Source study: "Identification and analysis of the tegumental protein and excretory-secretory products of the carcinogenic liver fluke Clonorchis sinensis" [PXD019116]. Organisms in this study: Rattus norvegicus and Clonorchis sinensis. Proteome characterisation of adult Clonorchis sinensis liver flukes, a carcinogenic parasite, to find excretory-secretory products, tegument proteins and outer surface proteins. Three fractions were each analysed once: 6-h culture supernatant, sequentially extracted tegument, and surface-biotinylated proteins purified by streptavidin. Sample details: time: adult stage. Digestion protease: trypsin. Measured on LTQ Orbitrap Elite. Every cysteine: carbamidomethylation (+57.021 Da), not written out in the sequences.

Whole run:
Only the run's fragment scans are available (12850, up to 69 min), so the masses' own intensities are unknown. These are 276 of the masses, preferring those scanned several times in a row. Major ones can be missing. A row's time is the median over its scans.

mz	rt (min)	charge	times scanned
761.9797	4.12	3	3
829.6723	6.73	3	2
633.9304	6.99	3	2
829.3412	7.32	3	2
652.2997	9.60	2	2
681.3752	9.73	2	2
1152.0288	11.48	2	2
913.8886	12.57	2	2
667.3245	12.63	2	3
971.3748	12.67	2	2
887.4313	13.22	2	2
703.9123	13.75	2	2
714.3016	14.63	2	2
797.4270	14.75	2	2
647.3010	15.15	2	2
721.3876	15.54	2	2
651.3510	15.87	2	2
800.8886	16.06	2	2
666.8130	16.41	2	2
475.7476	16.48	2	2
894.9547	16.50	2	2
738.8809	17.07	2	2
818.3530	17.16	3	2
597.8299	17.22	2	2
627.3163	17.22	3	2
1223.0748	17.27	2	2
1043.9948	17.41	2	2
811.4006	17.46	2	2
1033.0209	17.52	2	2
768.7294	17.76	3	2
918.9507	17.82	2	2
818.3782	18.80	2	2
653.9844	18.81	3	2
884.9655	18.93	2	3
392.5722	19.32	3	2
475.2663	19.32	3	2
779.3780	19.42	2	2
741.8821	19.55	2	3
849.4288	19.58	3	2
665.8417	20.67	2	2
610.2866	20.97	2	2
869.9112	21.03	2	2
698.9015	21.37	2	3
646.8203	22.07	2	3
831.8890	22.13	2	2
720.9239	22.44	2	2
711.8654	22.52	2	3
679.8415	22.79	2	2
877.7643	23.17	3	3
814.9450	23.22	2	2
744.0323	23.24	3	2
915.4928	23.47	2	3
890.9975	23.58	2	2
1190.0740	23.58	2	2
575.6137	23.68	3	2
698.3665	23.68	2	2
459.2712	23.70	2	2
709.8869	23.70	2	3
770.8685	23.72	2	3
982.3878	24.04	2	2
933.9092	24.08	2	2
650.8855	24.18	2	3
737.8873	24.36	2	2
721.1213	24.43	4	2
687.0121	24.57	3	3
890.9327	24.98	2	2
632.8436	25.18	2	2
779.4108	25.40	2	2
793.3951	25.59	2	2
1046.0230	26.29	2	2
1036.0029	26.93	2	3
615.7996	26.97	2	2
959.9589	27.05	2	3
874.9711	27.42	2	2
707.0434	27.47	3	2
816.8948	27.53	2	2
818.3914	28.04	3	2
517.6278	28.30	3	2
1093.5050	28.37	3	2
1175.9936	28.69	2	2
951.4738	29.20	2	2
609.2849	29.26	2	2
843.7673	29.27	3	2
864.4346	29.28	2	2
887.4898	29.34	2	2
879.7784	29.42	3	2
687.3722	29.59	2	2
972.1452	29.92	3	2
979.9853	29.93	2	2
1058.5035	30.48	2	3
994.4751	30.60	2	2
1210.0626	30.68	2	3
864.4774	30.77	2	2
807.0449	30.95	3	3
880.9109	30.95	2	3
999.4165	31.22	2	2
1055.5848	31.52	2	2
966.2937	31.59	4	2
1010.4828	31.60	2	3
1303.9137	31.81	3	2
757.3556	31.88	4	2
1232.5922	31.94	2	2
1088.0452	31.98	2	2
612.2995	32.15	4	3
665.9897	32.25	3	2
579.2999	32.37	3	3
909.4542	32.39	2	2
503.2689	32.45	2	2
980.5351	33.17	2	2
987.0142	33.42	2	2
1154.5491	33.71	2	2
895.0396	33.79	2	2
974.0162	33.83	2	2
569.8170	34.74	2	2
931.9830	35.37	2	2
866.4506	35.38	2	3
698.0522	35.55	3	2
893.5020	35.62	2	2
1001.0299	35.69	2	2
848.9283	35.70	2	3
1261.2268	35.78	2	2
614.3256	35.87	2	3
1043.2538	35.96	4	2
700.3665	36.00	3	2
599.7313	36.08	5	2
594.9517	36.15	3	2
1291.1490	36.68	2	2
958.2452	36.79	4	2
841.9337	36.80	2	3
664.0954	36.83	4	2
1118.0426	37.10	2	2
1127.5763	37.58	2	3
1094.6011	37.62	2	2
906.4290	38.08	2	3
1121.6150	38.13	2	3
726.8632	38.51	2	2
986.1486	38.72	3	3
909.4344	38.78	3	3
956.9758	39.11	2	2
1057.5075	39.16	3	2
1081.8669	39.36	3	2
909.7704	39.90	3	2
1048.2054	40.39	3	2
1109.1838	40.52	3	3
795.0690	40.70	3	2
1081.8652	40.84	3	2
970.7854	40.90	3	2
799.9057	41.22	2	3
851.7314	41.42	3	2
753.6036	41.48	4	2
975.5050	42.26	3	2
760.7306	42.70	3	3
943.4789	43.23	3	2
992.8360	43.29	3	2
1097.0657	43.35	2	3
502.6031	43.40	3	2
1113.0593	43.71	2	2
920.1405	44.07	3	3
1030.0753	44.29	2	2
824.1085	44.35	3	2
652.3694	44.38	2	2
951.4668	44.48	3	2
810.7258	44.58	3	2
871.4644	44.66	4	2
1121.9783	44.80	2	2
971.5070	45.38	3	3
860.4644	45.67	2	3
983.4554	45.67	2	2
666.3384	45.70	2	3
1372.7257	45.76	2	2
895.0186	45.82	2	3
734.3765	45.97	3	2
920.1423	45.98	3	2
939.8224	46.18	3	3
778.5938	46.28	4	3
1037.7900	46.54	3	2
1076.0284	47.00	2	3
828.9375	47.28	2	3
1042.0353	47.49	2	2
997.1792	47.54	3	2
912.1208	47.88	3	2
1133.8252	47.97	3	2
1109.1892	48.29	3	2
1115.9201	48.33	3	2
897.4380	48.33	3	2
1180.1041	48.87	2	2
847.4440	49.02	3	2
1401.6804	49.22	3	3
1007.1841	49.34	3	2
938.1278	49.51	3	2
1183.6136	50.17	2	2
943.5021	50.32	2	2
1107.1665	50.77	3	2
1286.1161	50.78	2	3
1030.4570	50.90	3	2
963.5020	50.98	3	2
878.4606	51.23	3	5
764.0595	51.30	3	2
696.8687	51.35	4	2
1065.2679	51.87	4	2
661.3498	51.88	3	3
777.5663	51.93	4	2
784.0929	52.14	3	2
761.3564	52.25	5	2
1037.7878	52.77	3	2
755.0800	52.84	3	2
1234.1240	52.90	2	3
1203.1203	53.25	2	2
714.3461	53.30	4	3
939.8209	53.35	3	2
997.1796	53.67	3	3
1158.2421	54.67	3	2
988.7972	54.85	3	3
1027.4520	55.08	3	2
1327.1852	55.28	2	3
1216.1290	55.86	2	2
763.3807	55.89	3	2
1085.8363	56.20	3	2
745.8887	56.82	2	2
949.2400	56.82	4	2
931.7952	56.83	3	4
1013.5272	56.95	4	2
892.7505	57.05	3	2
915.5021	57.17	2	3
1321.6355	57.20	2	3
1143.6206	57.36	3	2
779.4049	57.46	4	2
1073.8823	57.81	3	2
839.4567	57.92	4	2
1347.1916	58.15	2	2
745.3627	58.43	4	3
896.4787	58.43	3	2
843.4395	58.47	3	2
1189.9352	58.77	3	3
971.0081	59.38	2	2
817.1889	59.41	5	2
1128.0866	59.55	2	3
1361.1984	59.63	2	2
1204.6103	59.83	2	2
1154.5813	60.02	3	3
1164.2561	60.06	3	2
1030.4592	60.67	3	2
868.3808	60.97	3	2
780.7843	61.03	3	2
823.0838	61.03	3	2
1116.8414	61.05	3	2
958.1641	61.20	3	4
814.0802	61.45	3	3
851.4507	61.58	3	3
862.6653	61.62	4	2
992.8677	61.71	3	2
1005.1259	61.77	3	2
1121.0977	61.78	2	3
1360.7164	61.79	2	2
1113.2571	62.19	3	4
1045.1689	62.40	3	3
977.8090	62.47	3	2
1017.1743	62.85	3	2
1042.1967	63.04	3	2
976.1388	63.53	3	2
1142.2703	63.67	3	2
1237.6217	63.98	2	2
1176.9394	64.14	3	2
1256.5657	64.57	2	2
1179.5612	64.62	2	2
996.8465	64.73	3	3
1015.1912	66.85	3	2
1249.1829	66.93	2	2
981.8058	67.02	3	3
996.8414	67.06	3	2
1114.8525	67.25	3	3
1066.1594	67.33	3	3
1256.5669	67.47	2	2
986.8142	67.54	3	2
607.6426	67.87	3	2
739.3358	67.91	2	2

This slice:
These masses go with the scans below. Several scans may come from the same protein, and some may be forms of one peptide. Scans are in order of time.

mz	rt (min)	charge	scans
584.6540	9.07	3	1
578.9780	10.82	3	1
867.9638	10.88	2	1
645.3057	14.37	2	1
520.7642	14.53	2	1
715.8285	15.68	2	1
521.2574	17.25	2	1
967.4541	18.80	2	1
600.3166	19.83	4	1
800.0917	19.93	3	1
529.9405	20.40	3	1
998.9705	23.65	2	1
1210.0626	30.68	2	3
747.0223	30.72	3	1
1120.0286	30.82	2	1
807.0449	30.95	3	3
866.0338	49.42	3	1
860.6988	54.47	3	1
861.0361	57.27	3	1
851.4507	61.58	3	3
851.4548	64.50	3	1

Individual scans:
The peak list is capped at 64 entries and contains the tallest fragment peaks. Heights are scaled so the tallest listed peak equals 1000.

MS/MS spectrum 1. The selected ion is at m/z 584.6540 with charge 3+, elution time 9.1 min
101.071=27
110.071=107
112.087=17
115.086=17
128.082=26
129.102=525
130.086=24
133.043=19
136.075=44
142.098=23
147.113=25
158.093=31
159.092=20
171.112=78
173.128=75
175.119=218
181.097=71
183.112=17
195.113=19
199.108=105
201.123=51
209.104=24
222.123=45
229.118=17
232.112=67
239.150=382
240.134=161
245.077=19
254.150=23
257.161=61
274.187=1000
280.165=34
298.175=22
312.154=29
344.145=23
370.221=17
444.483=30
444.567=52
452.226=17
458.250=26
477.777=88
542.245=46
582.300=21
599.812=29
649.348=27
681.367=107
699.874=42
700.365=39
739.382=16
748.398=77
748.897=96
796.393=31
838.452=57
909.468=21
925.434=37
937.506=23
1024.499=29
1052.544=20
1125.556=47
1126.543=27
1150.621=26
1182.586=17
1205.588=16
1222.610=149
Interpretation: QKPTVEDVGGRPVDVR (confidence 99%)
Source protein: Calpain, variant 2 (CSKR_111156, A0A8T1MXU0)
Fragment ions: 175.119 -> y1, 274.187 -> y2, 195.113 -> y3^2+, 477.777 -> y9^2+, 599.812 -> y11^2+, 649.348 -> y12^2+, 699.874 -> y13^2+, 748.398 -> y14^2+, 257.161 -> b2, 158.093 -> y1-NH3, 838.452 -> y8-NH3, 1052.544 -> y10-NH3, 239.150 -> b2-H2O, 240.134 -> b2-NH3, 101.071 -> a1, 171.112 -> int PT-CO, 173.128 -> int TV-CO, 181.097 -> int PT-H2O, 183.112 -> int TV-H2O, 199.108 -> int PT, 201.123 -> int TV, 229.118 -> int VE, 245.077 -> int ED, 280.165 -> int PTV-H2O, 298.175 -> int PTV, 312.154 -> int PVD, 344.145 -> int VED, 370.221 -> int VGGR, 542.245 -> int PTVED, 112.087 -> immonium R-NH3, 748.897 -> y14^2+ 13C

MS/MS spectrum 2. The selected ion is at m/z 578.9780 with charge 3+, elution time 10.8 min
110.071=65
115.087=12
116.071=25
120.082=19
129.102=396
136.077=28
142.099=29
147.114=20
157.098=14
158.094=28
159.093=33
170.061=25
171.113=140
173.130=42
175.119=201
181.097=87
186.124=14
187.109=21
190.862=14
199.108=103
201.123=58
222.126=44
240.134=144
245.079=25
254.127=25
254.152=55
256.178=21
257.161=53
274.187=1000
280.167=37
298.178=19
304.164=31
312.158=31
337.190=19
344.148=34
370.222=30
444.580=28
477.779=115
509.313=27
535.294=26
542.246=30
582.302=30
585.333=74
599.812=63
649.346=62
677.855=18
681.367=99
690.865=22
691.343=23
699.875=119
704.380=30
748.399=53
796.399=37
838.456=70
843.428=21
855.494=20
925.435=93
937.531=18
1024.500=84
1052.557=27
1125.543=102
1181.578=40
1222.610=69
Relative to scan 1, the neutral mass is about 17.03 Da lighter. Recurring here: that scan's y1, y2, y9^2+, y11^2+, y12^2+, y13^2+ and y14^2+. Shifted by that mass: that scan's b2 to 240.134.
Interpretation: (-17.03)-QKPTVEDVGGRPVDVR (confidence 99%)
Source protein: Calpain, variant 2 (CSKR_111156, A0A8T1MXU0)
Fragment ions: 175.119 -> y1, 274.187 -> y2, 585.333 -> y5, 477.779 -> y9^2+, 535.294 -> y10^2+, 599.812 -> y11^2+, 649.346 -> y12^2+, 699.875 -> y13^2+, 748.399 -> y14^2+, 240.134 -> b2, 337.190 -> b3, 158.094 -> y1-NH3, 256.178 -> y2-H2O, 257.161 -> y2-NH3, 838.456 -> y8-NH3, 937.531 -> y9-NH3, 1052.557 -> y10-NH3, 1181.578 -> y11-NH3, 690.865 -> y13-H2O^2+, 222.126 -> b2-H2O, 129.102 -> int VG-CO, 157.098 -> int VG, 171.113 -> int PT-CO, 173.130 -> int TV-CO, 181.097 -> int PT-H2O, 199.108 -> int PT, 201.123 -> int TV, 245.079 -> int ED, 280.167 -> int PTV-H2O, 298.178 -> int PTV, 312.158 -> int PVD, 344.148 -> int VED, 370.222 -> int VGGR, 542.246 -> int PTVED

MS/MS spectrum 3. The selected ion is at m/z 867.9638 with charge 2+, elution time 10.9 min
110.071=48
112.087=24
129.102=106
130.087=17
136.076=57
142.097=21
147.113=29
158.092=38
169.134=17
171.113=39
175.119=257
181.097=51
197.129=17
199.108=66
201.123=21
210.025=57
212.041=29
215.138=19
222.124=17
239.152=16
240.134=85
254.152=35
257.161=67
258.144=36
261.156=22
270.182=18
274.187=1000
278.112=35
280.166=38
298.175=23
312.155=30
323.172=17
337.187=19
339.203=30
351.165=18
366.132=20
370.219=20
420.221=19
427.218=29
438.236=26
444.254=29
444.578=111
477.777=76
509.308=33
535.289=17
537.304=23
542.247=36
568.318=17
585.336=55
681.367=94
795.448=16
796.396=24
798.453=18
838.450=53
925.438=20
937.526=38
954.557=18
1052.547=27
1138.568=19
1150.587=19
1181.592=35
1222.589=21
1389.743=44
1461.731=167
The same neutral mass as scan 2, at another charge and at about the same time. Shared peaks include that scan's b2, b3, y1, y2, y5, y9^2+ and y10^2+.
Interpretation: (-17.03)-QKPTVEDVGGRPVDVR (confidence 99%)
Source protein: Calpain, variant 2 (CSKR_111156, A0A8T1MXU0)
Fragment ions: 175.119 -> y1, 274.187 -> y2, 585.336 -> y5, 798.453 -> y7, 954.557 -> y9, 477.777 -> y9^2+, 535.289 -> y10^2+, 240.134 -> b2, 337.187 -> b3, 438.236 -> b4, 537.304 -> b5, 1150.587 -> b11, 1461.731 -> b14, 158.092 -> y1-NH3, 257.161 -> y2-NH3, 838.450 -> y8-NH3, 937.526 -> y9-NH3, 1052.547 -> y10-NH3, 1181.592 -> y11-NH3, 222.124 -> b2-H2O, 420.221 -> b4-H2O, 509.308 -> a5, 169.134 -> int PV-CO, 171.113 -> int PT-CO, 181.097 -> int PT-H2O, 197.129 -> int PV, 199.108 -> int PT, 201.123 -> int TV, 280.166 -> int PTV-H2O, 298.175 -> int PTV, 312.155 -> int PVD, 370.219 -> int VGGR, 427.218 -> int PTVE, 542.247 -> int PTVED, 112.087 -> immonium R-NH3

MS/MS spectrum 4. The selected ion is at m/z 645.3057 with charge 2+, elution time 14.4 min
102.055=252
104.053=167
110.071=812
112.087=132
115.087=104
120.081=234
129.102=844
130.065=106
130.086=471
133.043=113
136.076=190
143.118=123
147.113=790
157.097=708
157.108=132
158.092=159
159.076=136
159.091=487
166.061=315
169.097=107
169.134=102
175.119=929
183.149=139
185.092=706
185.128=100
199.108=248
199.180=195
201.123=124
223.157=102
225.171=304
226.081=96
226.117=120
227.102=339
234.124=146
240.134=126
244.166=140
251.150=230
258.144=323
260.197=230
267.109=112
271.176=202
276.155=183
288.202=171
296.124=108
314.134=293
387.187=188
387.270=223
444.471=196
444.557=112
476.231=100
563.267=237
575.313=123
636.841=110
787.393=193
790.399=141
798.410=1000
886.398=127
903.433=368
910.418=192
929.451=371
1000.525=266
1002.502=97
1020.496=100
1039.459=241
Interpretation: SPEWGGISAEEK (confidence 99%)
Source protein: Calpain, variant 2 (CSKR_111156, A0A8T1MXU0)
Fragment ions: 147.113 -> y1, 276.155 -> y2, 476.231 -> y4, 563.267 -> y5, 790.399 -> y8, 185.092 -> b2, 314.134 -> b3, 129.102 -> y1-H2O, 130.086 -> y1-NH3, 258.144 -> y2-H2O, 387.187 -> y3-H2O, 296.124 -> b3-H2O, 157.097 -> a2, 102.055 -> immonium E, 159.091 -> immonium W

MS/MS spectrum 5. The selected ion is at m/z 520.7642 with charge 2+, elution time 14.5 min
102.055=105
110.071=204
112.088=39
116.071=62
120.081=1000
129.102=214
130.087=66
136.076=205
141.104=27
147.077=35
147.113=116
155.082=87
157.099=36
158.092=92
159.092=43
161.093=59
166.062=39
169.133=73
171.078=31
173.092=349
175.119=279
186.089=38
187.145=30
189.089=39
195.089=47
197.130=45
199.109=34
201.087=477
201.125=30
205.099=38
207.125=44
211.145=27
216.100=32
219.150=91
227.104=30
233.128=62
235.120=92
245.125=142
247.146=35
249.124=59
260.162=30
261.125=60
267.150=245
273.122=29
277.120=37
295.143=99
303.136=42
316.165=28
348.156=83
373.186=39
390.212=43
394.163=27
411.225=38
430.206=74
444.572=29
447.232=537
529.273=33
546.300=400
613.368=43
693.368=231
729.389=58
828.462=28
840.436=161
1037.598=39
Interpretation: AEFFVGGASR (confidence 99%)
Source protein: Calpain, variant 2 (CSKR_111156, A0A8T1MXU0)
Fragment ions: 175.119 -> y1, 390.212 -> y4, 447.232 -> y5, 546.300 -> y6, 693.368 -> y7, 840.436 -> y8, 201.087 -> b2, 348.156 -> b3, 158.092 -> y1-NH3, 245.125 -> y2-NH3, 316.165 -> y3-NH3, 373.186 -> y4-NH3, 430.206 -> y5-NH3, 529.273 -> y6-NH3, 173.092 -> a2, 129.102 -> int VG-CO, 157.099 -> int VG, 186.089 -> int GGA, 216.100 -> int GAS, 219.150 -> int FV-CO, 247.146 -> int FV, 249.124 -> int EF-CO, 267.150 -> int FF-CO, 273.122 -> int GGAS, 277.120 -> int EF, 295.143 -> int FF, 102.055 -> immonium E, 112.088 -> immonium R-NH3, 120.081 -> immonium F

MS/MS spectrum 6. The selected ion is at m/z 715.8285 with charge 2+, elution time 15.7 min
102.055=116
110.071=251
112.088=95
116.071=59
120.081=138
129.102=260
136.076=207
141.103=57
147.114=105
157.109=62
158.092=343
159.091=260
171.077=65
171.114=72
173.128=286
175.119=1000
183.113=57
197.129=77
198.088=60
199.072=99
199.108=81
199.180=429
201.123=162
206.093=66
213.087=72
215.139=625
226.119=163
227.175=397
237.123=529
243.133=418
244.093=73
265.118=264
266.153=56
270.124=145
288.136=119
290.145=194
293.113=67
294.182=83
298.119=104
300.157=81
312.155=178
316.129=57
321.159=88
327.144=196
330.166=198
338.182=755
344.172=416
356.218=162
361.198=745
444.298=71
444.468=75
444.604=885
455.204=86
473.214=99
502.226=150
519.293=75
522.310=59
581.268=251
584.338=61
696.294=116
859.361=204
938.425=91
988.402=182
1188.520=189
Interpretation: LESLEYDQDYR (confidence 99%)
Source protein: Calpain, variant 2 (CSKR_111156, A0A8T1MXU0)
Fragment ions: 175.119 -> y1, 338.182 -> y2, 581.268 -> y4, 696.294 -> y5, 859.361 -> y6, 988.402 -> y7, 1188.520 -> y9, 243.133 -> b2, 330.166 -> b3, 157.109 -> y1-H2O, 158.092 -> y1-NH3, 321.159 -> y2-NH3, 312.155 -> b3-H2O, 215.139 -> a2, 102.055 -> immonium E, 112.088 -> immonium R-NH3, 136.076 -> immonium Y

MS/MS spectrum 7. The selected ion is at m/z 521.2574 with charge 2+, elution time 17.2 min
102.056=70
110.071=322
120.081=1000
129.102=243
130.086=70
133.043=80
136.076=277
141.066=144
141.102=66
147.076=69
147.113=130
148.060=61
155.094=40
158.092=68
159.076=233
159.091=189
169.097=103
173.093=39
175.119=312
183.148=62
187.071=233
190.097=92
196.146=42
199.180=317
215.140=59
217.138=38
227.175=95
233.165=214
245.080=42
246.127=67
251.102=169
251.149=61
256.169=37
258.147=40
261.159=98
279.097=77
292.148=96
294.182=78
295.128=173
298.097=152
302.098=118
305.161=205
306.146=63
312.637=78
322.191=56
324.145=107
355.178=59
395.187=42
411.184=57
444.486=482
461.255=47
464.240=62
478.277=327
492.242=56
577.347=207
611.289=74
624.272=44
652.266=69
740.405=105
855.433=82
Interpretation: GEDYVGVFR (confidence 99%)
Source protein: Calpain, variant 2 (CSKR_111156, A0A8T1MXU0)
Fragment ions: 175.119 -> y1, 322.191 -> y2, 478.277 -> y4, 577.347 -> y5, 740.405 -> y6, 855.433 -> y7, 187.071 -> b2, 302.098 -> b3, 158.092 -> y1-NH3, 305.161 -> y2-NH3, 461.255 -> y4-NH3, 159.076 -> a2, 251.102 -> int DY-CO, 279.097 -> int DY, 102.056 -> immonium E, 120.081 -> immonium F, 136.076 -> immonium Y

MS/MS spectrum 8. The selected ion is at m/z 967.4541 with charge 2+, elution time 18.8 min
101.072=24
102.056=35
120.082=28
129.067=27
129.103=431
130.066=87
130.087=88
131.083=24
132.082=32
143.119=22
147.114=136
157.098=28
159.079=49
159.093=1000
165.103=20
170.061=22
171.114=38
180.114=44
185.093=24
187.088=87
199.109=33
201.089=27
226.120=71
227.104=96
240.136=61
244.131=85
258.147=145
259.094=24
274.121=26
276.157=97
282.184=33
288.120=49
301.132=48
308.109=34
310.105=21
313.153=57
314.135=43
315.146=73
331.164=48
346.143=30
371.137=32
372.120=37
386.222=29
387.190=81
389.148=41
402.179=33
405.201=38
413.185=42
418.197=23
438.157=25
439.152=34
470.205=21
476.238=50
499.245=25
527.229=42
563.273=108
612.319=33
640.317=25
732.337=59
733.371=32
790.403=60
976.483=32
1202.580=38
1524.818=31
Against scan 4, the neutral mass is about 644.30 Da heavier. Shared peaks include that scan's y1, y2, y4, y5 and y8.
Interpretation: GAWSDKSPEWGGISAEEK (confidence 99%)
Source protein: Calpain, variant 2 (CSKR_111156, A0A8T1MXU0)
Fragment ions: 147.114 -> y1, 276.157 -> y2, 405.201 -> y3, 476.238 -> y4, 563.273 -> y5, 733.371 -> y7, 790.403 -> y8, 976.483 -> y9, 1202.580 -> y11, 129.067 -> b2, 315.146 -> b3, 402.179 -> b4, 732.337 -> b7, 129.103 -> y1-H2O, 130.087 -> y1-NH3, 258.147 -> y2-H2O, 387.190 -> y3-H2O, 101.072 -> a2, 131.083 -> int SA-CO, 143.119 -> int GI-CO, 157.098 -> int SP-CO, 159.079 -> int SA, 171.114 -> int GI, 185.093 -> int SP, 199.109 -> int PE-CO, 201.089 -> int AE, 227.104 -> int PE, 244.131 -> int DK, 259.094 -> int EE, 274.121 -> int WS, 288.120 -> int SAE, 301.132 -> int WGG, 313.153 -> int SDK-H2O, 314.135 -> int SPE, 331.164 -> int SDK, 371.137 -> int WSD-H2O, 389.148 -> int WSD, 413.185 -> int PEW, 418.197 -> int SDKS, 470.205 -> int PEWG, 527.229 -> int PEWGG, 640.317 -> int PEWGGI, 102.056 -> immonium E, 159.093 -> immonium W

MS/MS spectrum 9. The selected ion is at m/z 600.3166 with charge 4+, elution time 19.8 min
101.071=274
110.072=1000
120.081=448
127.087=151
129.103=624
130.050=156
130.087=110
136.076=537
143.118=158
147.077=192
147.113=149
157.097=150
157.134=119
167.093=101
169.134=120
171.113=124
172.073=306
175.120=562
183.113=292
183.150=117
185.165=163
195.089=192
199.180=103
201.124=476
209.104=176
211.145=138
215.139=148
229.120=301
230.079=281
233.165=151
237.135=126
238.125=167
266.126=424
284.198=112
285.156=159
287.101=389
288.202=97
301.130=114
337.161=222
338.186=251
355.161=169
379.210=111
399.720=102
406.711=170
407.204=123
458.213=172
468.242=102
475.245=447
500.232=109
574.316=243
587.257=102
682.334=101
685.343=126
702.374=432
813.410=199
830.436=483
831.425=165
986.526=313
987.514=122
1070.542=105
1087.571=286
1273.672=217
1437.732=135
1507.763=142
Interpretation: LDNGLIAGHAYSVTGVQQVHYR (confidence 99%)
Source protein: Calpain, variant 2 (CSKR_111156, A0A8T1MXU0)
Fragment ions: 175.120 -> y1, 338.186 -> y2, 475.245 -> y3, 238.125 -> y3^2+, 574.316 -> y4, 702.374 -> y5, 830.436 -> y6, 986.526 -> y8, 1087.571 -> y9, 1273.672 -> y11, 1507.763 -> y13, 229.120 -> b2, 458.213 -> y3-NH3, 685.343 -> y5-NH3, 813.410 -> y6-NH3, 407.204 -> y6-NH3^2+, 1070.542 -> y9-NH3, 201.124 -> a2, 129.103 -> int GV-CO, 143.118 -> int GL-CO, 157.097 -> int GV, 167.093 -> int GH-CO, 171.113 -> int GL, 172.073 -> int NG, 195.089 -> int GH, 209.104 -> int HA, 230.079 -> int DN, 237.135 -> int VH, 266.126 -> int AGH, 284.198 -> int GLI, 285.156 -> int NGL, 287.101 -> int DNG, 301.130 -> int HY, 379.210 -> int IAGH, 101.071 -> immonium Q, 110.072 -> immonium H, 136.076 -> immonium Y

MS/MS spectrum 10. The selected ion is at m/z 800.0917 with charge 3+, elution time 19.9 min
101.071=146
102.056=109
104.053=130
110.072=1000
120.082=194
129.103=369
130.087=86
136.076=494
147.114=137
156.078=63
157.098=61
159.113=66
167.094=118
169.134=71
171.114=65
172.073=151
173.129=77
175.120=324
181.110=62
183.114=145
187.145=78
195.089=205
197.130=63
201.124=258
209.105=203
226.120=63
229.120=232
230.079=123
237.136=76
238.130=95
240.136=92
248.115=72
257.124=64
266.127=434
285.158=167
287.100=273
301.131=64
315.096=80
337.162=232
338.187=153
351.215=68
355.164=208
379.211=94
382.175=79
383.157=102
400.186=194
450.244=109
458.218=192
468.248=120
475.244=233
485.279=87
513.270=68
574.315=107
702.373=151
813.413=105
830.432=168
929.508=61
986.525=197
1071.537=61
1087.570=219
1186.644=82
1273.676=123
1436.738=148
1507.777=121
The same neutral mass as scan 9, at another charge and at about the same time. Recurring here: scan 9's y3, y4, y5, y6, y8, y9, y11 and y13.
Interpretation: LDNGLIAGHAYSVTGVQQVHYR (confidence 99%)
Source protein: Calpain, variant 2 (CSKR_111156, A0A8T1MXU0)
Fragment ions: 175.120 -> y1, 338.187 -> y2, 475.244 -> y3, 574.315 -> y4, 702.373 -> y5, 830.432 -> y6, 929.508 -> y7, 986.525 -> y8, 1087.570 -> y9, 1186.644 -> y10, 1273.676 -> y11, 1436.738 -> y12, 1507.777 -> y13, 229.120 -> b2, 400.186 -> b4, 513.270 -> b5, 458.218 -> y3-NH3, 813.413 -> y6-NH3, 382.175 -> b4-H2O, 383.157 -> b4-NH3, 201.124 -> a2, 485.279 -> a5, 129.103 -> int GV-CO, 157.098 -> int GV, 167.094 -> int GH-CO, 171.114 -> int GL, 172.073 -> int NG, 181.110 -> int HA-CO, 195.089 -> int GH, 209.105 -> int HA, 230.079 -> int DN, 237.136 -> int VH, 257.124 -> int QQ, 266.127 -> int AGH, 285.158 -> int NGL, 287.100 -> int DNG, 301.131 -> int HY, 337.162 -> int AGHA, 379.211 -> int IAGH, 101.071 -> immonium Q, 110.072 -> immonium H, 136.076 -> immonium Y

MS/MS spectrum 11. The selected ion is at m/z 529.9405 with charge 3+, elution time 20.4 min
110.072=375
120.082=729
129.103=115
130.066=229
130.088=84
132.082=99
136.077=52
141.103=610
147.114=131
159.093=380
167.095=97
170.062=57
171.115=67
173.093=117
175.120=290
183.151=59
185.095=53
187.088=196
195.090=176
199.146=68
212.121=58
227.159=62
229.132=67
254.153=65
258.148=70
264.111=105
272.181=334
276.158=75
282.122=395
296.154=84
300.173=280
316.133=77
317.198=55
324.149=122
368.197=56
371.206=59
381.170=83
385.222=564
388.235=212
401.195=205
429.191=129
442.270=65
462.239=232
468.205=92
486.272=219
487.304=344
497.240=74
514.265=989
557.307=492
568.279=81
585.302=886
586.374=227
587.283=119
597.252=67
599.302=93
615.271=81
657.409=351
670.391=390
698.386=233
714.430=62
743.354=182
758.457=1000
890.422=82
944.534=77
Interpretation: RLDEAIFSGHWEK (confidence 99%)
Source protein: Calpain, variant 2 (CSKR_111156, A0A8T1MXU0)
Fragment ions: 147.114 -> y1, 276.158 -> y2, 462.239 -> y3, 599.302 -> y4, 743.354 -> y6, 890.422 -> y7, 385.222 -> b3, 514.265 -> b4, 585.302 -> b5, 698.386 -> b6, 129.103 -> y1-H2O, 130.088 -> y1-NH3, 258.148 -> y2-H2O, 130.066 -> y2-NH3^2+, 368.197 -> b3-NH3, 497.240 -> b4-NH3, 568.279 -> b5-NH3, 486.272 -> a4, 557.307 -> a5, 670.391 -> a6, 167.095 -> int GH-CO, 195.090 -> int GH, 264.111 -> int SGH-H2O, 282.122 -> int SGH, 296.154 -> int HW-CO, 316.133 -> int WE, 324.149 -> int HW, 381.170 -> int GHW, 429.191 -> int FSGH, 468.205 -> int SGHW, 110.072 -> immonium H, 120.082 -> immonium F, 159.093 -> immonium W

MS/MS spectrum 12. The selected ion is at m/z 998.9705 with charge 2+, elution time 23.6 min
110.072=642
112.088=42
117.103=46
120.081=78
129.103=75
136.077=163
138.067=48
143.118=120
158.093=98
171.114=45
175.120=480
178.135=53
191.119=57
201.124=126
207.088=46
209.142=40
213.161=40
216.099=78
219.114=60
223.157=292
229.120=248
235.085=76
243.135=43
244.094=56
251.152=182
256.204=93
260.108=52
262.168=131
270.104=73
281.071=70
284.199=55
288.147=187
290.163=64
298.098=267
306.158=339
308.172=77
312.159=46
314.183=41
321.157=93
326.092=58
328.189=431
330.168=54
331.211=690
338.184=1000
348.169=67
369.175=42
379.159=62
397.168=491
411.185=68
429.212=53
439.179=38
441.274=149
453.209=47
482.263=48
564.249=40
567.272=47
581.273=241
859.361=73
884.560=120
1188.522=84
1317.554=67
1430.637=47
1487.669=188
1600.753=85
Compared with scan 6, this peptide measures about 566.28 Da heavier. Shared peaks include that scan's y1, y2, y4, y6 and y9.
Interpretation: VCHLGLESLEYDQDYR (confidence 99%)
Source protein: Calpain, variant 2 (CSKR_111156, A0A8T1MXU0)
Fragment ions: 175.120 -> y1, 338.184 -> y2, 453.209 -> y3, 581.273 -> y4, 859.361 -> y6, 1188.522 -> y9, 1317.554 -> y10, 1430.637 -> y11, 1487.669 -> y12, 1600.753 -> y13, 260.108 -> b2, 397.168 -> b3, 567.272 -> b5, 158.093 -> y1-NH3, 321.157 -> y2-NH3, 564.249 -> y4-NH3, 379.159 -> b3-H2O, 369.175 -> a3, 143.118 -> int LG-CO, 171.114 -> int LG, 201.124 -> int SL, 216.099 -> int DQ-CO, 223.157 -> int HL-CO, 243.135 -> int LE, 244.094 -> int DQ, 251.152 -> int HL, 270.104 -> int CH-CO, 284.199 -> int LGL, 298.098 -> int CH, 308.172 -> int HLG, 330.168 -> int LES, 411.185 -> int CHL, 110.072 -> immonium H, 112.088 -> immonium R-NH3, 136.077 -> immonium Y

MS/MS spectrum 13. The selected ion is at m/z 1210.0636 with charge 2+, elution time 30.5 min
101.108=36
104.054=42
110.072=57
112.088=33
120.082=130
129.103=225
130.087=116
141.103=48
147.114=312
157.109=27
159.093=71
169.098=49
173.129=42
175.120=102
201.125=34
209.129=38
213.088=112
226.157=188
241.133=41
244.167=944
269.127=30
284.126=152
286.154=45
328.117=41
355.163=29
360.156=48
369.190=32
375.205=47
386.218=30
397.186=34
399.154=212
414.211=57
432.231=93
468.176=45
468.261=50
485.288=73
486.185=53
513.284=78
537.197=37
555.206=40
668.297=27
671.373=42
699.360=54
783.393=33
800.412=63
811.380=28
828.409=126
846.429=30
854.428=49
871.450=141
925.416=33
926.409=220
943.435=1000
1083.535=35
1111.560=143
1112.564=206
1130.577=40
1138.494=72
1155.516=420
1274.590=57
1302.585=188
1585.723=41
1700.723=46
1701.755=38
Interpretation: REGAVWEDPDFPADDSSIGMPK (confidence 99%)
Source protein: Calpain, variant 2 (CSKR_111156, A0A8T1MXU0)
Fragment ions: 147.114 -> y1, 244.167 -> y2, 375.205 -> y3, 432.231 -> y4, 286.154 -> b2, 414.211 -> b4, 513.284 -> b5, 699.360 -> b6, 828.409 -> b7, 943.435 -> b8, 1155.516 -> b10, 1302.585 -> b11, 1585.723 -> b14, 1700.723 -> b15, 129.103 -> y1-H2O, 130.087 -> y1-NH3, 226.157 -> y2-H2O, 269.127 -> b2-NH3, 397.186 -> b4-NH3, 811.380 -> b7-NH3, 925.416 -> b8-H2O, 926.409 -> b8-NH3, 1138.494 -> b10-NH3, 386.218 -> a4, 485.288 -> a5, 800.412 -> a7, 1274.590 -> a11, 141.103 -> int PA-CO, 169.098 -> int PA, 173.129 -> int SI-CO, 201.125 -> int SI, 213.088 -> int DP, 284.126 -> int PAD, 328.117 -> int DPD, 360.156 -> int PDF, 399.154 -> int PADD, 486.185 -> int PADDS, 101.108 -> immonium K, 104.054 -> immonium M, 112.088 -> immonium R-NH3, 120.082 -> immonium F, 159.093 -> immonium W

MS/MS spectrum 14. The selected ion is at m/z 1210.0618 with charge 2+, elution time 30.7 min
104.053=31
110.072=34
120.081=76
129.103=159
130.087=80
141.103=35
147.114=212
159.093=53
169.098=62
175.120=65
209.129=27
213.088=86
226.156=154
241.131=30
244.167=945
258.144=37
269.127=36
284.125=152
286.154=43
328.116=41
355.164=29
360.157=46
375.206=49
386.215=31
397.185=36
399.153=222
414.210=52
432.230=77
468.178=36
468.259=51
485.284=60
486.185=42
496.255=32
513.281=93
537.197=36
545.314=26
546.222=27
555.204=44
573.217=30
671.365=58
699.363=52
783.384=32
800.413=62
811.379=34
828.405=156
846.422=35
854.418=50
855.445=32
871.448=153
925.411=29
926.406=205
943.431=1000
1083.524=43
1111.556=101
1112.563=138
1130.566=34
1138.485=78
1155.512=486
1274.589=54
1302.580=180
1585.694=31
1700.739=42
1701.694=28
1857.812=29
Same precursor as scan 13 and at about the same time. Shared peaks include that scan's b10, b11, b14, b15, y1, y2, y3 and y4.
Interpretation: REGAVWEDPDFPADDSSIGMPK (confidence 99%)
Source protein: Calpain, variant 2 (CSKR_111156, A0A8T1MXU0)
Fragment ions: 147.114 -> y1, 244.167 -> y2, 375.206 -> y3, 432.230 -> y4, 545.314 -> y5, 286.154 -> b2, 414.210 -> b4, 513.281 -> b5, 699.363 -> b6, 828.405 -> b7, 943.431 -> b8, 1155.512 -> b10, 1302.580 -> b11, 1585.694 -> b14, 1700.739 -> b15, 129.103 -> y1-H2O, 130.087 -> y1-NH3, 226.156 -> y2-H2O, 269.127 -> b2-NH3, 397.185 -> b4-NH3, 496.255 -> b5-NH3, 811.379 -> b7-NH3, 926.406 -> b8-NH3, 1138.485 -> b10-NH3, 386.215 -> a4, 485.284 -> a5, 671.365 -> a6, 800.413 -> a7, 1274.589 -> a11, 141.103 -> int PA-CO, 169.098 -> int PA, 213.088 -> int DP, 258.144 -> int SIG, 284.125 -> int PAD, 328.116 -> int DPD, 360.157 -> int PDF, 399.153 -> int PADD, 486.185 -> int PADDS, 573.217 -> int PADDSS, 104.053 -> immonium M, 120.081 -> immonium F, 159.093 -> immonium W

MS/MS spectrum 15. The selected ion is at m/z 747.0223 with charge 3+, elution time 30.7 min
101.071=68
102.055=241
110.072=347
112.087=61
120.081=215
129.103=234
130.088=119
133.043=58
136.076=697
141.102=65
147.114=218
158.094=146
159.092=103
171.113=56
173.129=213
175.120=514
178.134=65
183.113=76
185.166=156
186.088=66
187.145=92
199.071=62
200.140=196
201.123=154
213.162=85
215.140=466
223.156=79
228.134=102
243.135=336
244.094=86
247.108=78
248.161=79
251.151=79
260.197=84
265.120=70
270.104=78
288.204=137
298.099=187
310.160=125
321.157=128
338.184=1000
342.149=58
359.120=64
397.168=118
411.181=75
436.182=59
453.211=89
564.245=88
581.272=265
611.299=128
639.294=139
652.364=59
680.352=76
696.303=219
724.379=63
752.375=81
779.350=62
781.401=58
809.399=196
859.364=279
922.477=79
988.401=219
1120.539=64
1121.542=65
Against scan 12, this peptide measures about 242.12 Da heavier. Shared peaks include scan 12's y1, y2, y3, y4 and y6. Shifted by that mass: that scan's b3 to 639.294 (b5 here), b5 to 809.399 (b7 here).
Interpretation: LEVCHLGLESLEYDQDYR (confidence 99%)
Source protein: Calpain, variant 2 (CSKR_111156, A0A8T1MXU0)
Fragment ions: 175.120 -> y1, 338.184 -> y2, 453.211 -> y3, 581.272 -> y4, 696.303 -> y5, 859.364 -> y6, 988.401 -> y7, 243.135 -> b2, 639.294 -> b5, 752.375 -> b6, 809.399 -> b7, 922.477 -> b8, 158.094 -> y1-NH3, 321.157 -> y2-NH3, 436.182 -> y3-NH3, 564.245 -> y4-NH3, 1120.539 -> b10-H2O, 215.140 -> a2, 611.299 -> a5, 724.379 -> a6, 781.401 -> a7, 171.113 -> int LG, 173.129 -> int SL-CO, 183.113 -> int SL-H2O, 201.123 -> int SL, 223.156 -> int HL-CO, 244.094 -> int DQ, 251.151 -> int HL, 270.104 -> int CH-CO, 298.099 -> int CH, 359.120 -> int DQD, 397.168 -> int VCH, 411.181 -> int CHL, 101.071 -> immonium Q, 102.055 -> immonium E, 110.072 -> immonium H, 112.087 -> immonium R-NH3, 133.043 -> immonium C(cam), 136.076 -> immonium Y, 1121.542 -> b10-H2O 13C

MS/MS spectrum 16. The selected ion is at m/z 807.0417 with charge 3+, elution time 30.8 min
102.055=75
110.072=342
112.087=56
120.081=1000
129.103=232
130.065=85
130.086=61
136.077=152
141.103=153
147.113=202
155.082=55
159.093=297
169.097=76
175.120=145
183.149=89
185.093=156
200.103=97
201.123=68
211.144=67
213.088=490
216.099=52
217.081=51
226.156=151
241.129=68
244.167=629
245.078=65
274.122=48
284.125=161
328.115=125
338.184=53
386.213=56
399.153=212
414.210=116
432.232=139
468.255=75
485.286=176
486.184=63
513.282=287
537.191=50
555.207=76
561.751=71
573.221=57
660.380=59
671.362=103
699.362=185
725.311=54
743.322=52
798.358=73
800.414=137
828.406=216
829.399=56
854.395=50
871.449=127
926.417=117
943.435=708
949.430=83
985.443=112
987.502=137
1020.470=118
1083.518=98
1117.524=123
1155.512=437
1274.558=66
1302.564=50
Same neutral mass as scan 14, in a different charge state and at about the same time. Recurring here: scan 14's b6, b7, b8, b10, b11, y1, y2 and y4.
Interpretation: REGAVWEDPDFPADDSSIGMPK (confidence 99%)
Source protein: Calpain, variant 2 (CSKR_111156, A0A8T1MXU0)
Fragment ions: 147.113 -> y1, 244.167 -> y2, 432.232 -> y4, 949.430 -> y9, 1020.470 -> y10, 1117.524 -> y11, 414.210 -> b4, 513.282 -> b5, 699.362 -> b6, 828.406 -> b7, 943.435 -> b8, 1155.512 -> b10, 1302.564 -> b11, 129.103 -> y1-H2O, 130.086 -> y1-NH3, 226.156 -> y2-H2O, 926.417 -> b8-NH3, 985.443 -> b18-H2O^2+, 386.213 -> a4, 485.286 -> a5, 671.362 -> a6, 800.414 -> a7, 141.103 -> int PA-CO, 169.097 -> int PA, 185.093 -> int DP-CO, 201.123 -> int SI, 213.088 -> int DP, 217.081 -> int ED-CO, 245.078 -> int ED, 284.125 -> int PAD, 328.115 -> int DPD, 399.153 -> int PADD, 486.184 -> int PADDS, 573.221 -> int PADDSS, 102.055 -> immonium E, 112.087 -> immonium R-NH3, 120.081 -> immonium F, 159.093 -> immonium W

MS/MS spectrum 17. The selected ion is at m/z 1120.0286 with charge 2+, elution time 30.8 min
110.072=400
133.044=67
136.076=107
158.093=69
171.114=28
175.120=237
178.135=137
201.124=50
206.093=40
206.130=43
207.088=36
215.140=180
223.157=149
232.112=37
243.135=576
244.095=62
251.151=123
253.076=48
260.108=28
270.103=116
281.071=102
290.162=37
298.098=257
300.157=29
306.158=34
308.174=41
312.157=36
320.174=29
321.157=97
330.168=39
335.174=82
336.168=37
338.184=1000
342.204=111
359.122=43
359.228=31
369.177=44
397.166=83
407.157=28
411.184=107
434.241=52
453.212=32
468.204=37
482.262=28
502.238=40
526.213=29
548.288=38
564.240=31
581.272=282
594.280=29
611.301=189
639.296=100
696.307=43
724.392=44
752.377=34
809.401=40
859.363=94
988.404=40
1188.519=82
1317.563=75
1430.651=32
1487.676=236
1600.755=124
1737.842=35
Same neutral mass as scan 15, in a different charge state and at about the same time. The peaks in common include that scan's b6, b7, y1, y2, y3, y4, y6 and y7.
Interpretation: LEVCHLGLESLEYDQDYR (confidence 99%)
Source protein: Calpain, variant 2 (CSKR_111156, A0A8T1MXU0)
Fragment ions: 175.120 -> y1, 338.184 -> y2, 453.212 -> y3, 581.272 -> y4, 859.363 -> y6, 988.404 -> y7, 1188.519 -> y9, 1317.563 -> y10, 1430.651 -> y11, 1487.676 -> y12, 1600.755 -> y13, 243.135 -> b2, 342.204 -> b3, 502.238 -> b4, 639.296 -> b5, 752.377 -> b6, 809.401 -> b7, 158.093 -> y1-NH3, 320.174 -> y2-H2O, 321.157 -> y2-NH3, 564.240 -> y4-NH3, 215.140 -> a2, 611.301 -> a5, 171.114 -> int LG, 201.124 -> int SL, 223.157 -> int HL-CO, 232.112 -> int VC-CO, 244.095 -> int DQ, 251.151 -> int HL, 260.108 -> int VC, 270.103 -> int CH-CO, 298.098 -> int CH, 300.157 -> int GLE, 308.174 -> int HLG, 312.157 -> int LES-H2O, 330.168 -> int LES, 359.122 -> int DQD, 397.166 -> int VCH, 407.157 -> int YDQ, 411.184 -> int CHL, 468.204 -> int CHLG, 526.213 -> int EVCH, 110.072 -> immonium H, 133.044 -> immonium C(cam), 136.076 -> immonium Y

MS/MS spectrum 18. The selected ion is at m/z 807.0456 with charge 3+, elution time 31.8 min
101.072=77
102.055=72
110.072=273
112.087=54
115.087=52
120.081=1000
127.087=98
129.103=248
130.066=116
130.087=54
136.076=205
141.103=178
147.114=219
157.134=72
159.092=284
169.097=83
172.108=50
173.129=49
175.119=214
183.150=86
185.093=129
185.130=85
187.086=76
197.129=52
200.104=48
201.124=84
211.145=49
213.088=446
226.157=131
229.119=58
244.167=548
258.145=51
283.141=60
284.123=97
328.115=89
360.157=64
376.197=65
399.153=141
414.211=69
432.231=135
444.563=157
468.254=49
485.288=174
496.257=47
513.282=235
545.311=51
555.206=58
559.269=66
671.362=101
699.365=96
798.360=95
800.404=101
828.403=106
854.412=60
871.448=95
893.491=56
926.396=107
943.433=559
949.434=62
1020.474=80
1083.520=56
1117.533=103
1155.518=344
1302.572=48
Same neutral mass as scan 13, at another charge. Recurring here: scan 13's b6, b7, b8, b10, b11, y1, y2 and y4.
Interpretation: REGAVWEDPDFPADDSSIGMPK (confidence 99%)
Source protein: Calpain, variant 2 (CSKR_111156, A0A8T1MXU0)
Fragment ions: 147.114 -> y1, 244.167 -> y2, 432.231 -> y4, 545.311 -> y5, 949.434 -> y9, 1020.474 -> y10, 1117.533 -> y11, 559.269 -> y11^2+, 414.211 -> b4, 513.282 -> b5, 699.365 -> b6, 828.403 -> b7, 943.433 -> b8, 1155.518 -> b10, 1302.572 -> b11, 129.103 -> y1-H2O, 130.087 -> y1-NH3, 226.157 -> y2-H2O, 496.257 -> b5-NH3, 926.396 -> b8-NH3, 485.288 -> a5, 671.362 -> a6, 141.103 -> int PA-CO, 169.097 -> int PA, 173.129 -> int SI-CO, 185.093 -> int DP-CO, 201.124 -> int SI, 213.088 -> int DP, 258.145 -> int SIG, 328.115 -> int DPD, 360.157 -> int PDF, 399.153 -> int PADD, 102.055 -> immonium E, 112.087 -> immonium R-NH3, 120.081 -> immonium F, 159.092 -> immonium W

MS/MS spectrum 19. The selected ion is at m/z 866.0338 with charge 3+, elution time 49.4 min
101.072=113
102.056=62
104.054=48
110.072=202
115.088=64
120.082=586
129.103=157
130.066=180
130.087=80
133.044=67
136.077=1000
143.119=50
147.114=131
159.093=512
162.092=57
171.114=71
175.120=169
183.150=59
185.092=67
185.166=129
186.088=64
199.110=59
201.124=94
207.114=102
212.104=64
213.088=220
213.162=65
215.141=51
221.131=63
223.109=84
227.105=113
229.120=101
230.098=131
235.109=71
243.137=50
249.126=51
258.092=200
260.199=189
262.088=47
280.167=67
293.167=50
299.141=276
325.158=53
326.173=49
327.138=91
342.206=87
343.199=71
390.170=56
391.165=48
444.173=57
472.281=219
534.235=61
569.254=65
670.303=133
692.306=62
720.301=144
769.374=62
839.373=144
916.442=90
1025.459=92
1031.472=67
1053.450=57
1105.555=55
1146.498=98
Interpretation: FRDDGEFWM(+15.99)SYDDFVTCFSR (confidence 99%)
Source protein: Calpain, variant 2 (CSKR_111156, A0A8T1MXU0)
Fragment ions: 175.120 -> y1, 569.254 -> y4, 670.303 -> y5, 769.374 -> y6, 916.442 -> y7, 1031.472 -> y8, 1146.498 -> y9, 534.235 -> b4, 720.301 -> b6, 1053.450 -> b8, 692.306 -> a6, 1025.459 -> a8, 201.124 -> int VT, 207.114 -> int FS-CO, 235.109 -> int FS, 262.088 -> int TC, 102.056 -> immonium E, 104.054 -> immonium M, 120.082 -> immonium F, 133.044 -> immonium C(cam), 136.077 -> immonium Y, 159.093 -> immonium W

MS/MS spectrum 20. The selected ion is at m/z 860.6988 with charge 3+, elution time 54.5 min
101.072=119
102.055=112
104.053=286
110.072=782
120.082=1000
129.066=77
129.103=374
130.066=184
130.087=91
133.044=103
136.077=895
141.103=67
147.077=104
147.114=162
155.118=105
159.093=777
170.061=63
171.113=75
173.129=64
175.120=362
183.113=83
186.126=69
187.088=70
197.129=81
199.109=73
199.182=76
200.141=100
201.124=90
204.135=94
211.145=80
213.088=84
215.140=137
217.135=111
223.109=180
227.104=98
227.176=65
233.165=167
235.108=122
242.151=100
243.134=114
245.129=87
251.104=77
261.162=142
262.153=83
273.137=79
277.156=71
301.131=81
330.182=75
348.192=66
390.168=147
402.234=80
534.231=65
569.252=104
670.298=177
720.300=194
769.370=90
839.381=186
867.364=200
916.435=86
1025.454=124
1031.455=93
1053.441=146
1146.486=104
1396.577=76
Compared with scan 19, the neutral mass is about 16.01 Da lighter. Shared peaks include scan 19's b8, y1, y4, y5, y6, y7, y8 and y9.
Interpretation: FRDDGEFWMSYDDFVTCFSR (confidence 99%)
Source protein: Calpain, variant 2 (CSKR_111156, A0A8T1MXU0)
Fragment ions: 175.120 -> y1, 262.153 -> y2, 569.252 -> y4, 670.298 -> y5, 769.370 -> y6, 916.435 -> y7, 1031.455 -> y8, 1146.486 -> y9, 1396.577 -> y11, 534.231 -> b4, 720.300 -> b6, 867.364 -> b7, 1053.441 -> b8, 245.129 -> y2-NH3, 1025.454 -> a8, 173.129 -> int VT-CO, 183.113 -> int VT-H2O, 201.124 -> int VT, 223.109 -> int SY-CO, 235.108 -> int FS, 251.104 -> int SY, 330.182 -> int FVT-H2O, 348.192 -> int FVT, 102.055 -> immonium E, 104.053 -> immonium M, 120.082 -> immonium F, 133.044 -> immonium C(cam), 136.077 -> immonium Y, 159.093 -> immonium W

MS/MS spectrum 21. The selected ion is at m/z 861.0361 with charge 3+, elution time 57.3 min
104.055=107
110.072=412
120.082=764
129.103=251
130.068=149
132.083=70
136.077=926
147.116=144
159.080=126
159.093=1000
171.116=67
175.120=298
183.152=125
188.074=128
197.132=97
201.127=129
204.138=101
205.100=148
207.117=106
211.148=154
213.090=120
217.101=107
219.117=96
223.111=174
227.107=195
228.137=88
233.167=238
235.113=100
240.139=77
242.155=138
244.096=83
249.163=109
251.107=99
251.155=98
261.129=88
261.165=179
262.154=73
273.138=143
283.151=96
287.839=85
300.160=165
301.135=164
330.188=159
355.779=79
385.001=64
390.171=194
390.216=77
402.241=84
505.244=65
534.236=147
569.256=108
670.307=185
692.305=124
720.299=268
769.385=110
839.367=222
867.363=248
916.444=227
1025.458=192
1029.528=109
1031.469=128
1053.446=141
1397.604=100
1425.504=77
Interpretation: FRDDGEFWMSYDDFVTCFSR via the M+1 peak (confidence 99%)
Source protein: Calpain, variant 2 (CSKR_111156, A0A8T1MXU0)
Fragment ions: 175.120 -> y1, 262.154 -> y2, 569.256 -> y4, 670.307 -> y5, 769.385 -> y6, 916.444 -> y7, 1031.469 -> y8, 534.236 -> b4, 720.299 -> b6, 867.363 -> b7, 1053.446 -> b8, 692.305 -> a6, 1025.458 -> a8, 223.111 -> int SY-CO, 251.107 -> int SY, 104.055 -> immonium M, 120.082 -> immonium F, 136.077 -> immonium Y, 159.093 -> immonium W

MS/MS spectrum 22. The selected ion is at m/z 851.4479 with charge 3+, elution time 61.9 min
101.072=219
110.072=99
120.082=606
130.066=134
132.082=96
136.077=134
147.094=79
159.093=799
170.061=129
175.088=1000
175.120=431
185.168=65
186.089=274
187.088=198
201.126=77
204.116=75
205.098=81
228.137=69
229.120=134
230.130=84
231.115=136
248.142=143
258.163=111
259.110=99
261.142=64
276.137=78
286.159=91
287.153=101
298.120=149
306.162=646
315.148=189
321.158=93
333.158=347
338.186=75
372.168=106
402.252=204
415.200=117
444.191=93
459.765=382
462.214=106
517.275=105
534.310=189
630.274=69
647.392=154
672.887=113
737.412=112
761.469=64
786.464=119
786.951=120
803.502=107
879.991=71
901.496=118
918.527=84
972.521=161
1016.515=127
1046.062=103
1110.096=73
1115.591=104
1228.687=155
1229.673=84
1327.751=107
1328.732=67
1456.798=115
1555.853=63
Interpretation: FWQFGQWVEVLVDDRLPVYR (confidence 98%)
Source protein: Calpain, variant 2 (CSKR_111156, A0A8T1MXU0)
Fragment ions: 175.120 -> y1, 338.186 -> y2, 534.310 -> y4, 647.392 -> y5, 803.502 -> y6, 402.252 -> y6^2+, 918.527 -> y7, 459.765 -> y7^2+, 517.275 -> y8^2+, 672.887 -> y11^2+, 737.412 -> y12^2+, 786.951 -> y13^2+, 879.991 -> y14^2+, 972.521 -> y16^2+, 1046.062 -> y17^2+, 1110.096 -> y18^2+, 462.214 -> b3, 321.158 -> y2-NH3, 786.464 -> y6-NH3, 901.496 -> y7-NH3, 1016.515 -> y8-NH3, 1115.591 -> y9-NH3, 1228.687 -> y10-NH3, 1327.751 -> y11-NH3, 1456.798 -> y12-NH3, 1555.853 -> y13-NH3, 306.162 -> a2, 186.089 -> int GQ, 201.126 -> int VE-CO, 205.098 -> int FG, 229.120 -> int VE, 248.142 -> int QF-CO, 258.163 -> int WV-CO, 276.137 -> int QF, 286.159 -> int WV, 287.153 -> int WQ-CO, 315.148 -> int WQ, 333.158 -> int QFG, 372.168 -> int GQW, 415.200 -> int WVE, 101.072 -> immonium Q, 120.082 -> immonium F, 136.077 -> immonium Y, 159.093 -> immonium W

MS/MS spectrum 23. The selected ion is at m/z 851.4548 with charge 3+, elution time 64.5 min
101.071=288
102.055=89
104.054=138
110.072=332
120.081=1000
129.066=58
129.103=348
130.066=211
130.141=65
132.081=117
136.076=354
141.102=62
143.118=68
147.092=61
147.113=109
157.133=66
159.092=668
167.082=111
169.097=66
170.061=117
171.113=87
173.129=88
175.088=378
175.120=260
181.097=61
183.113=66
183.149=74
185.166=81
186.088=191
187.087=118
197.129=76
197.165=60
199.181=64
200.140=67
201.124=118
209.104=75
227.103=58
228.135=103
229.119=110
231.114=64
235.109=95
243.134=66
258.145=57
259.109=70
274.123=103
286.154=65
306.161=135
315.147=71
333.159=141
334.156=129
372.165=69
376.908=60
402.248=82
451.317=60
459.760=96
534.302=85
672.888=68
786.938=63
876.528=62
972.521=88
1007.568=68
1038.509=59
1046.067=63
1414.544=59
Same precursor as scan 22, but 3 min later. Recurring here: scan 22's y1, y4, y6^2+, y7^2+, y11^2+, y13^2+, y16^2+ and y17^2+.
Interpretation: FWQFGQWVEVLVDDRLPVYR (confidence 90%)
Source protein: Calpain, variant 2 (CSKR_111156, A0A8T1MXU0)
Fragment ions: 175.120 -> y1, 534.302 -> y4, 402.248 -> y6^2+, 459.760 -> y7^2+, 672.888 -> y11^2+, 786.938 -> y13^2+, 972.521 -> y16^2+, 1046.067 -> y17^2+, 334.156 -> b2, 306.161 -> a2, 333.159 -> int QFG, 372.165 -> int GQW, 101.071 -> immonium Q, 102.055 -> immonium E, 120.081 -> immonium F, 136.076 -> immonium Y, 159.092 -> immonium W

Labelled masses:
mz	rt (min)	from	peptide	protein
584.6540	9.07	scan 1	QKPTVEDVGGRPVDVR	Calpain, variant 2 (A0A8T1MXU0)
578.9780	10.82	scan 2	(-17.03)-QKPTVEDVGGRPVDVR	Calpain, variant 2 (A0A8T1MXU0)
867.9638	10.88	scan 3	(-17.03)-QKPTVEDVGGRPVDVR	Calpain, variant 2 (A0A8T1MXU0)
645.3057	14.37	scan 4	SPEWGGISAEEK	Calpain, variant 2 (A0A8T1MXU0)
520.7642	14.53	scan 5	AEFFVGGASR	Calpain, variant 2 (A0A8T1MXU0)
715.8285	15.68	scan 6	LESLEYDQDYR	Calpain, variant 2 (A0A8T1MXU0)
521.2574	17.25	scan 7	GEDYVGVFR	Calpain, variant 2 (A0A8T1MXU0)
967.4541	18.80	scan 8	GAWSDKSPEWGGISAEEK	Calpain, variant 2 (A0A8T1MXU0)
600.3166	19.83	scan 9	LDNGLIAGHAYSVTGVQQVHYR	Calpain, variant 2 (A0A8T1MXU0)
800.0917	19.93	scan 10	LDNGLIAGHAYSVTGVQQVHYR	Calpain, variant 2 (A0A8T1MXU0)
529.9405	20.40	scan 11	RLDEAIFSGHWEK	Calpain, variant 2 (A0A8T1MXU0)
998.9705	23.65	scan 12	VCHLGLESLEYDQDYR	Calpain, variant 2 (A0A8T1MXU0)
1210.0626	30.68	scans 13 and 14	REGAVWEDPDFPADDSSIGMPK	Calpain, variant 2 (A0A8T1MXU0)
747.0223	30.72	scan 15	LEVCHLGLESLEYDQDYR	Calpain, variant 2 (A0A8T1MXU0)
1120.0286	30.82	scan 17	LEVCHLGLESLEYDQDYR	Calpain, variant 2 (A0A8T1MXU0)
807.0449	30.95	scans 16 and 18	REGAVWEDPDFPADDSSIGMPK	Calpain, variant 2 (A0A8T1MXU0)
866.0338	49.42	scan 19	FRDDGEFWM(+15.99)SYDDFVTCFSR	Calpain, variant 2 (A0A8T1MXU0)
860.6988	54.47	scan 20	FRDDGEFWMSYDDFVTCFSR	Calpain, variant 2 (A0A8T1MXU0)
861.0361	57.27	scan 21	FRDDGEFWMSYDDFVTCFSR via the M+1 peak	Calpain, variant 2 (A0A8T1MXU0)
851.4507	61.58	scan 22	FWQFGQWVEVLVDDRLPVYR	Calpain, variant 2 (A0A8T1MXU0)
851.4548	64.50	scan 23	FWQFGQWVEVLVDDRLPVYR	Calpain, variant 2 (A0A8T1MXU0)

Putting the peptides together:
- Scans 1, 2, 3, 4, 5, 6, 7, 8, 9, 10, 11, 12, 13, 14, 15, 16, 17, 18, 19, 20, 21, 22 and 23: 13 peptides of Calpain, variant 2 (CSKR_111156, A0A8T1MXU0). These scans cover residues 33-48, 106-127, 144-153, 192-200, 203-222, 315-336, 357-374, 381-418 and 422-434 of its 768 residues.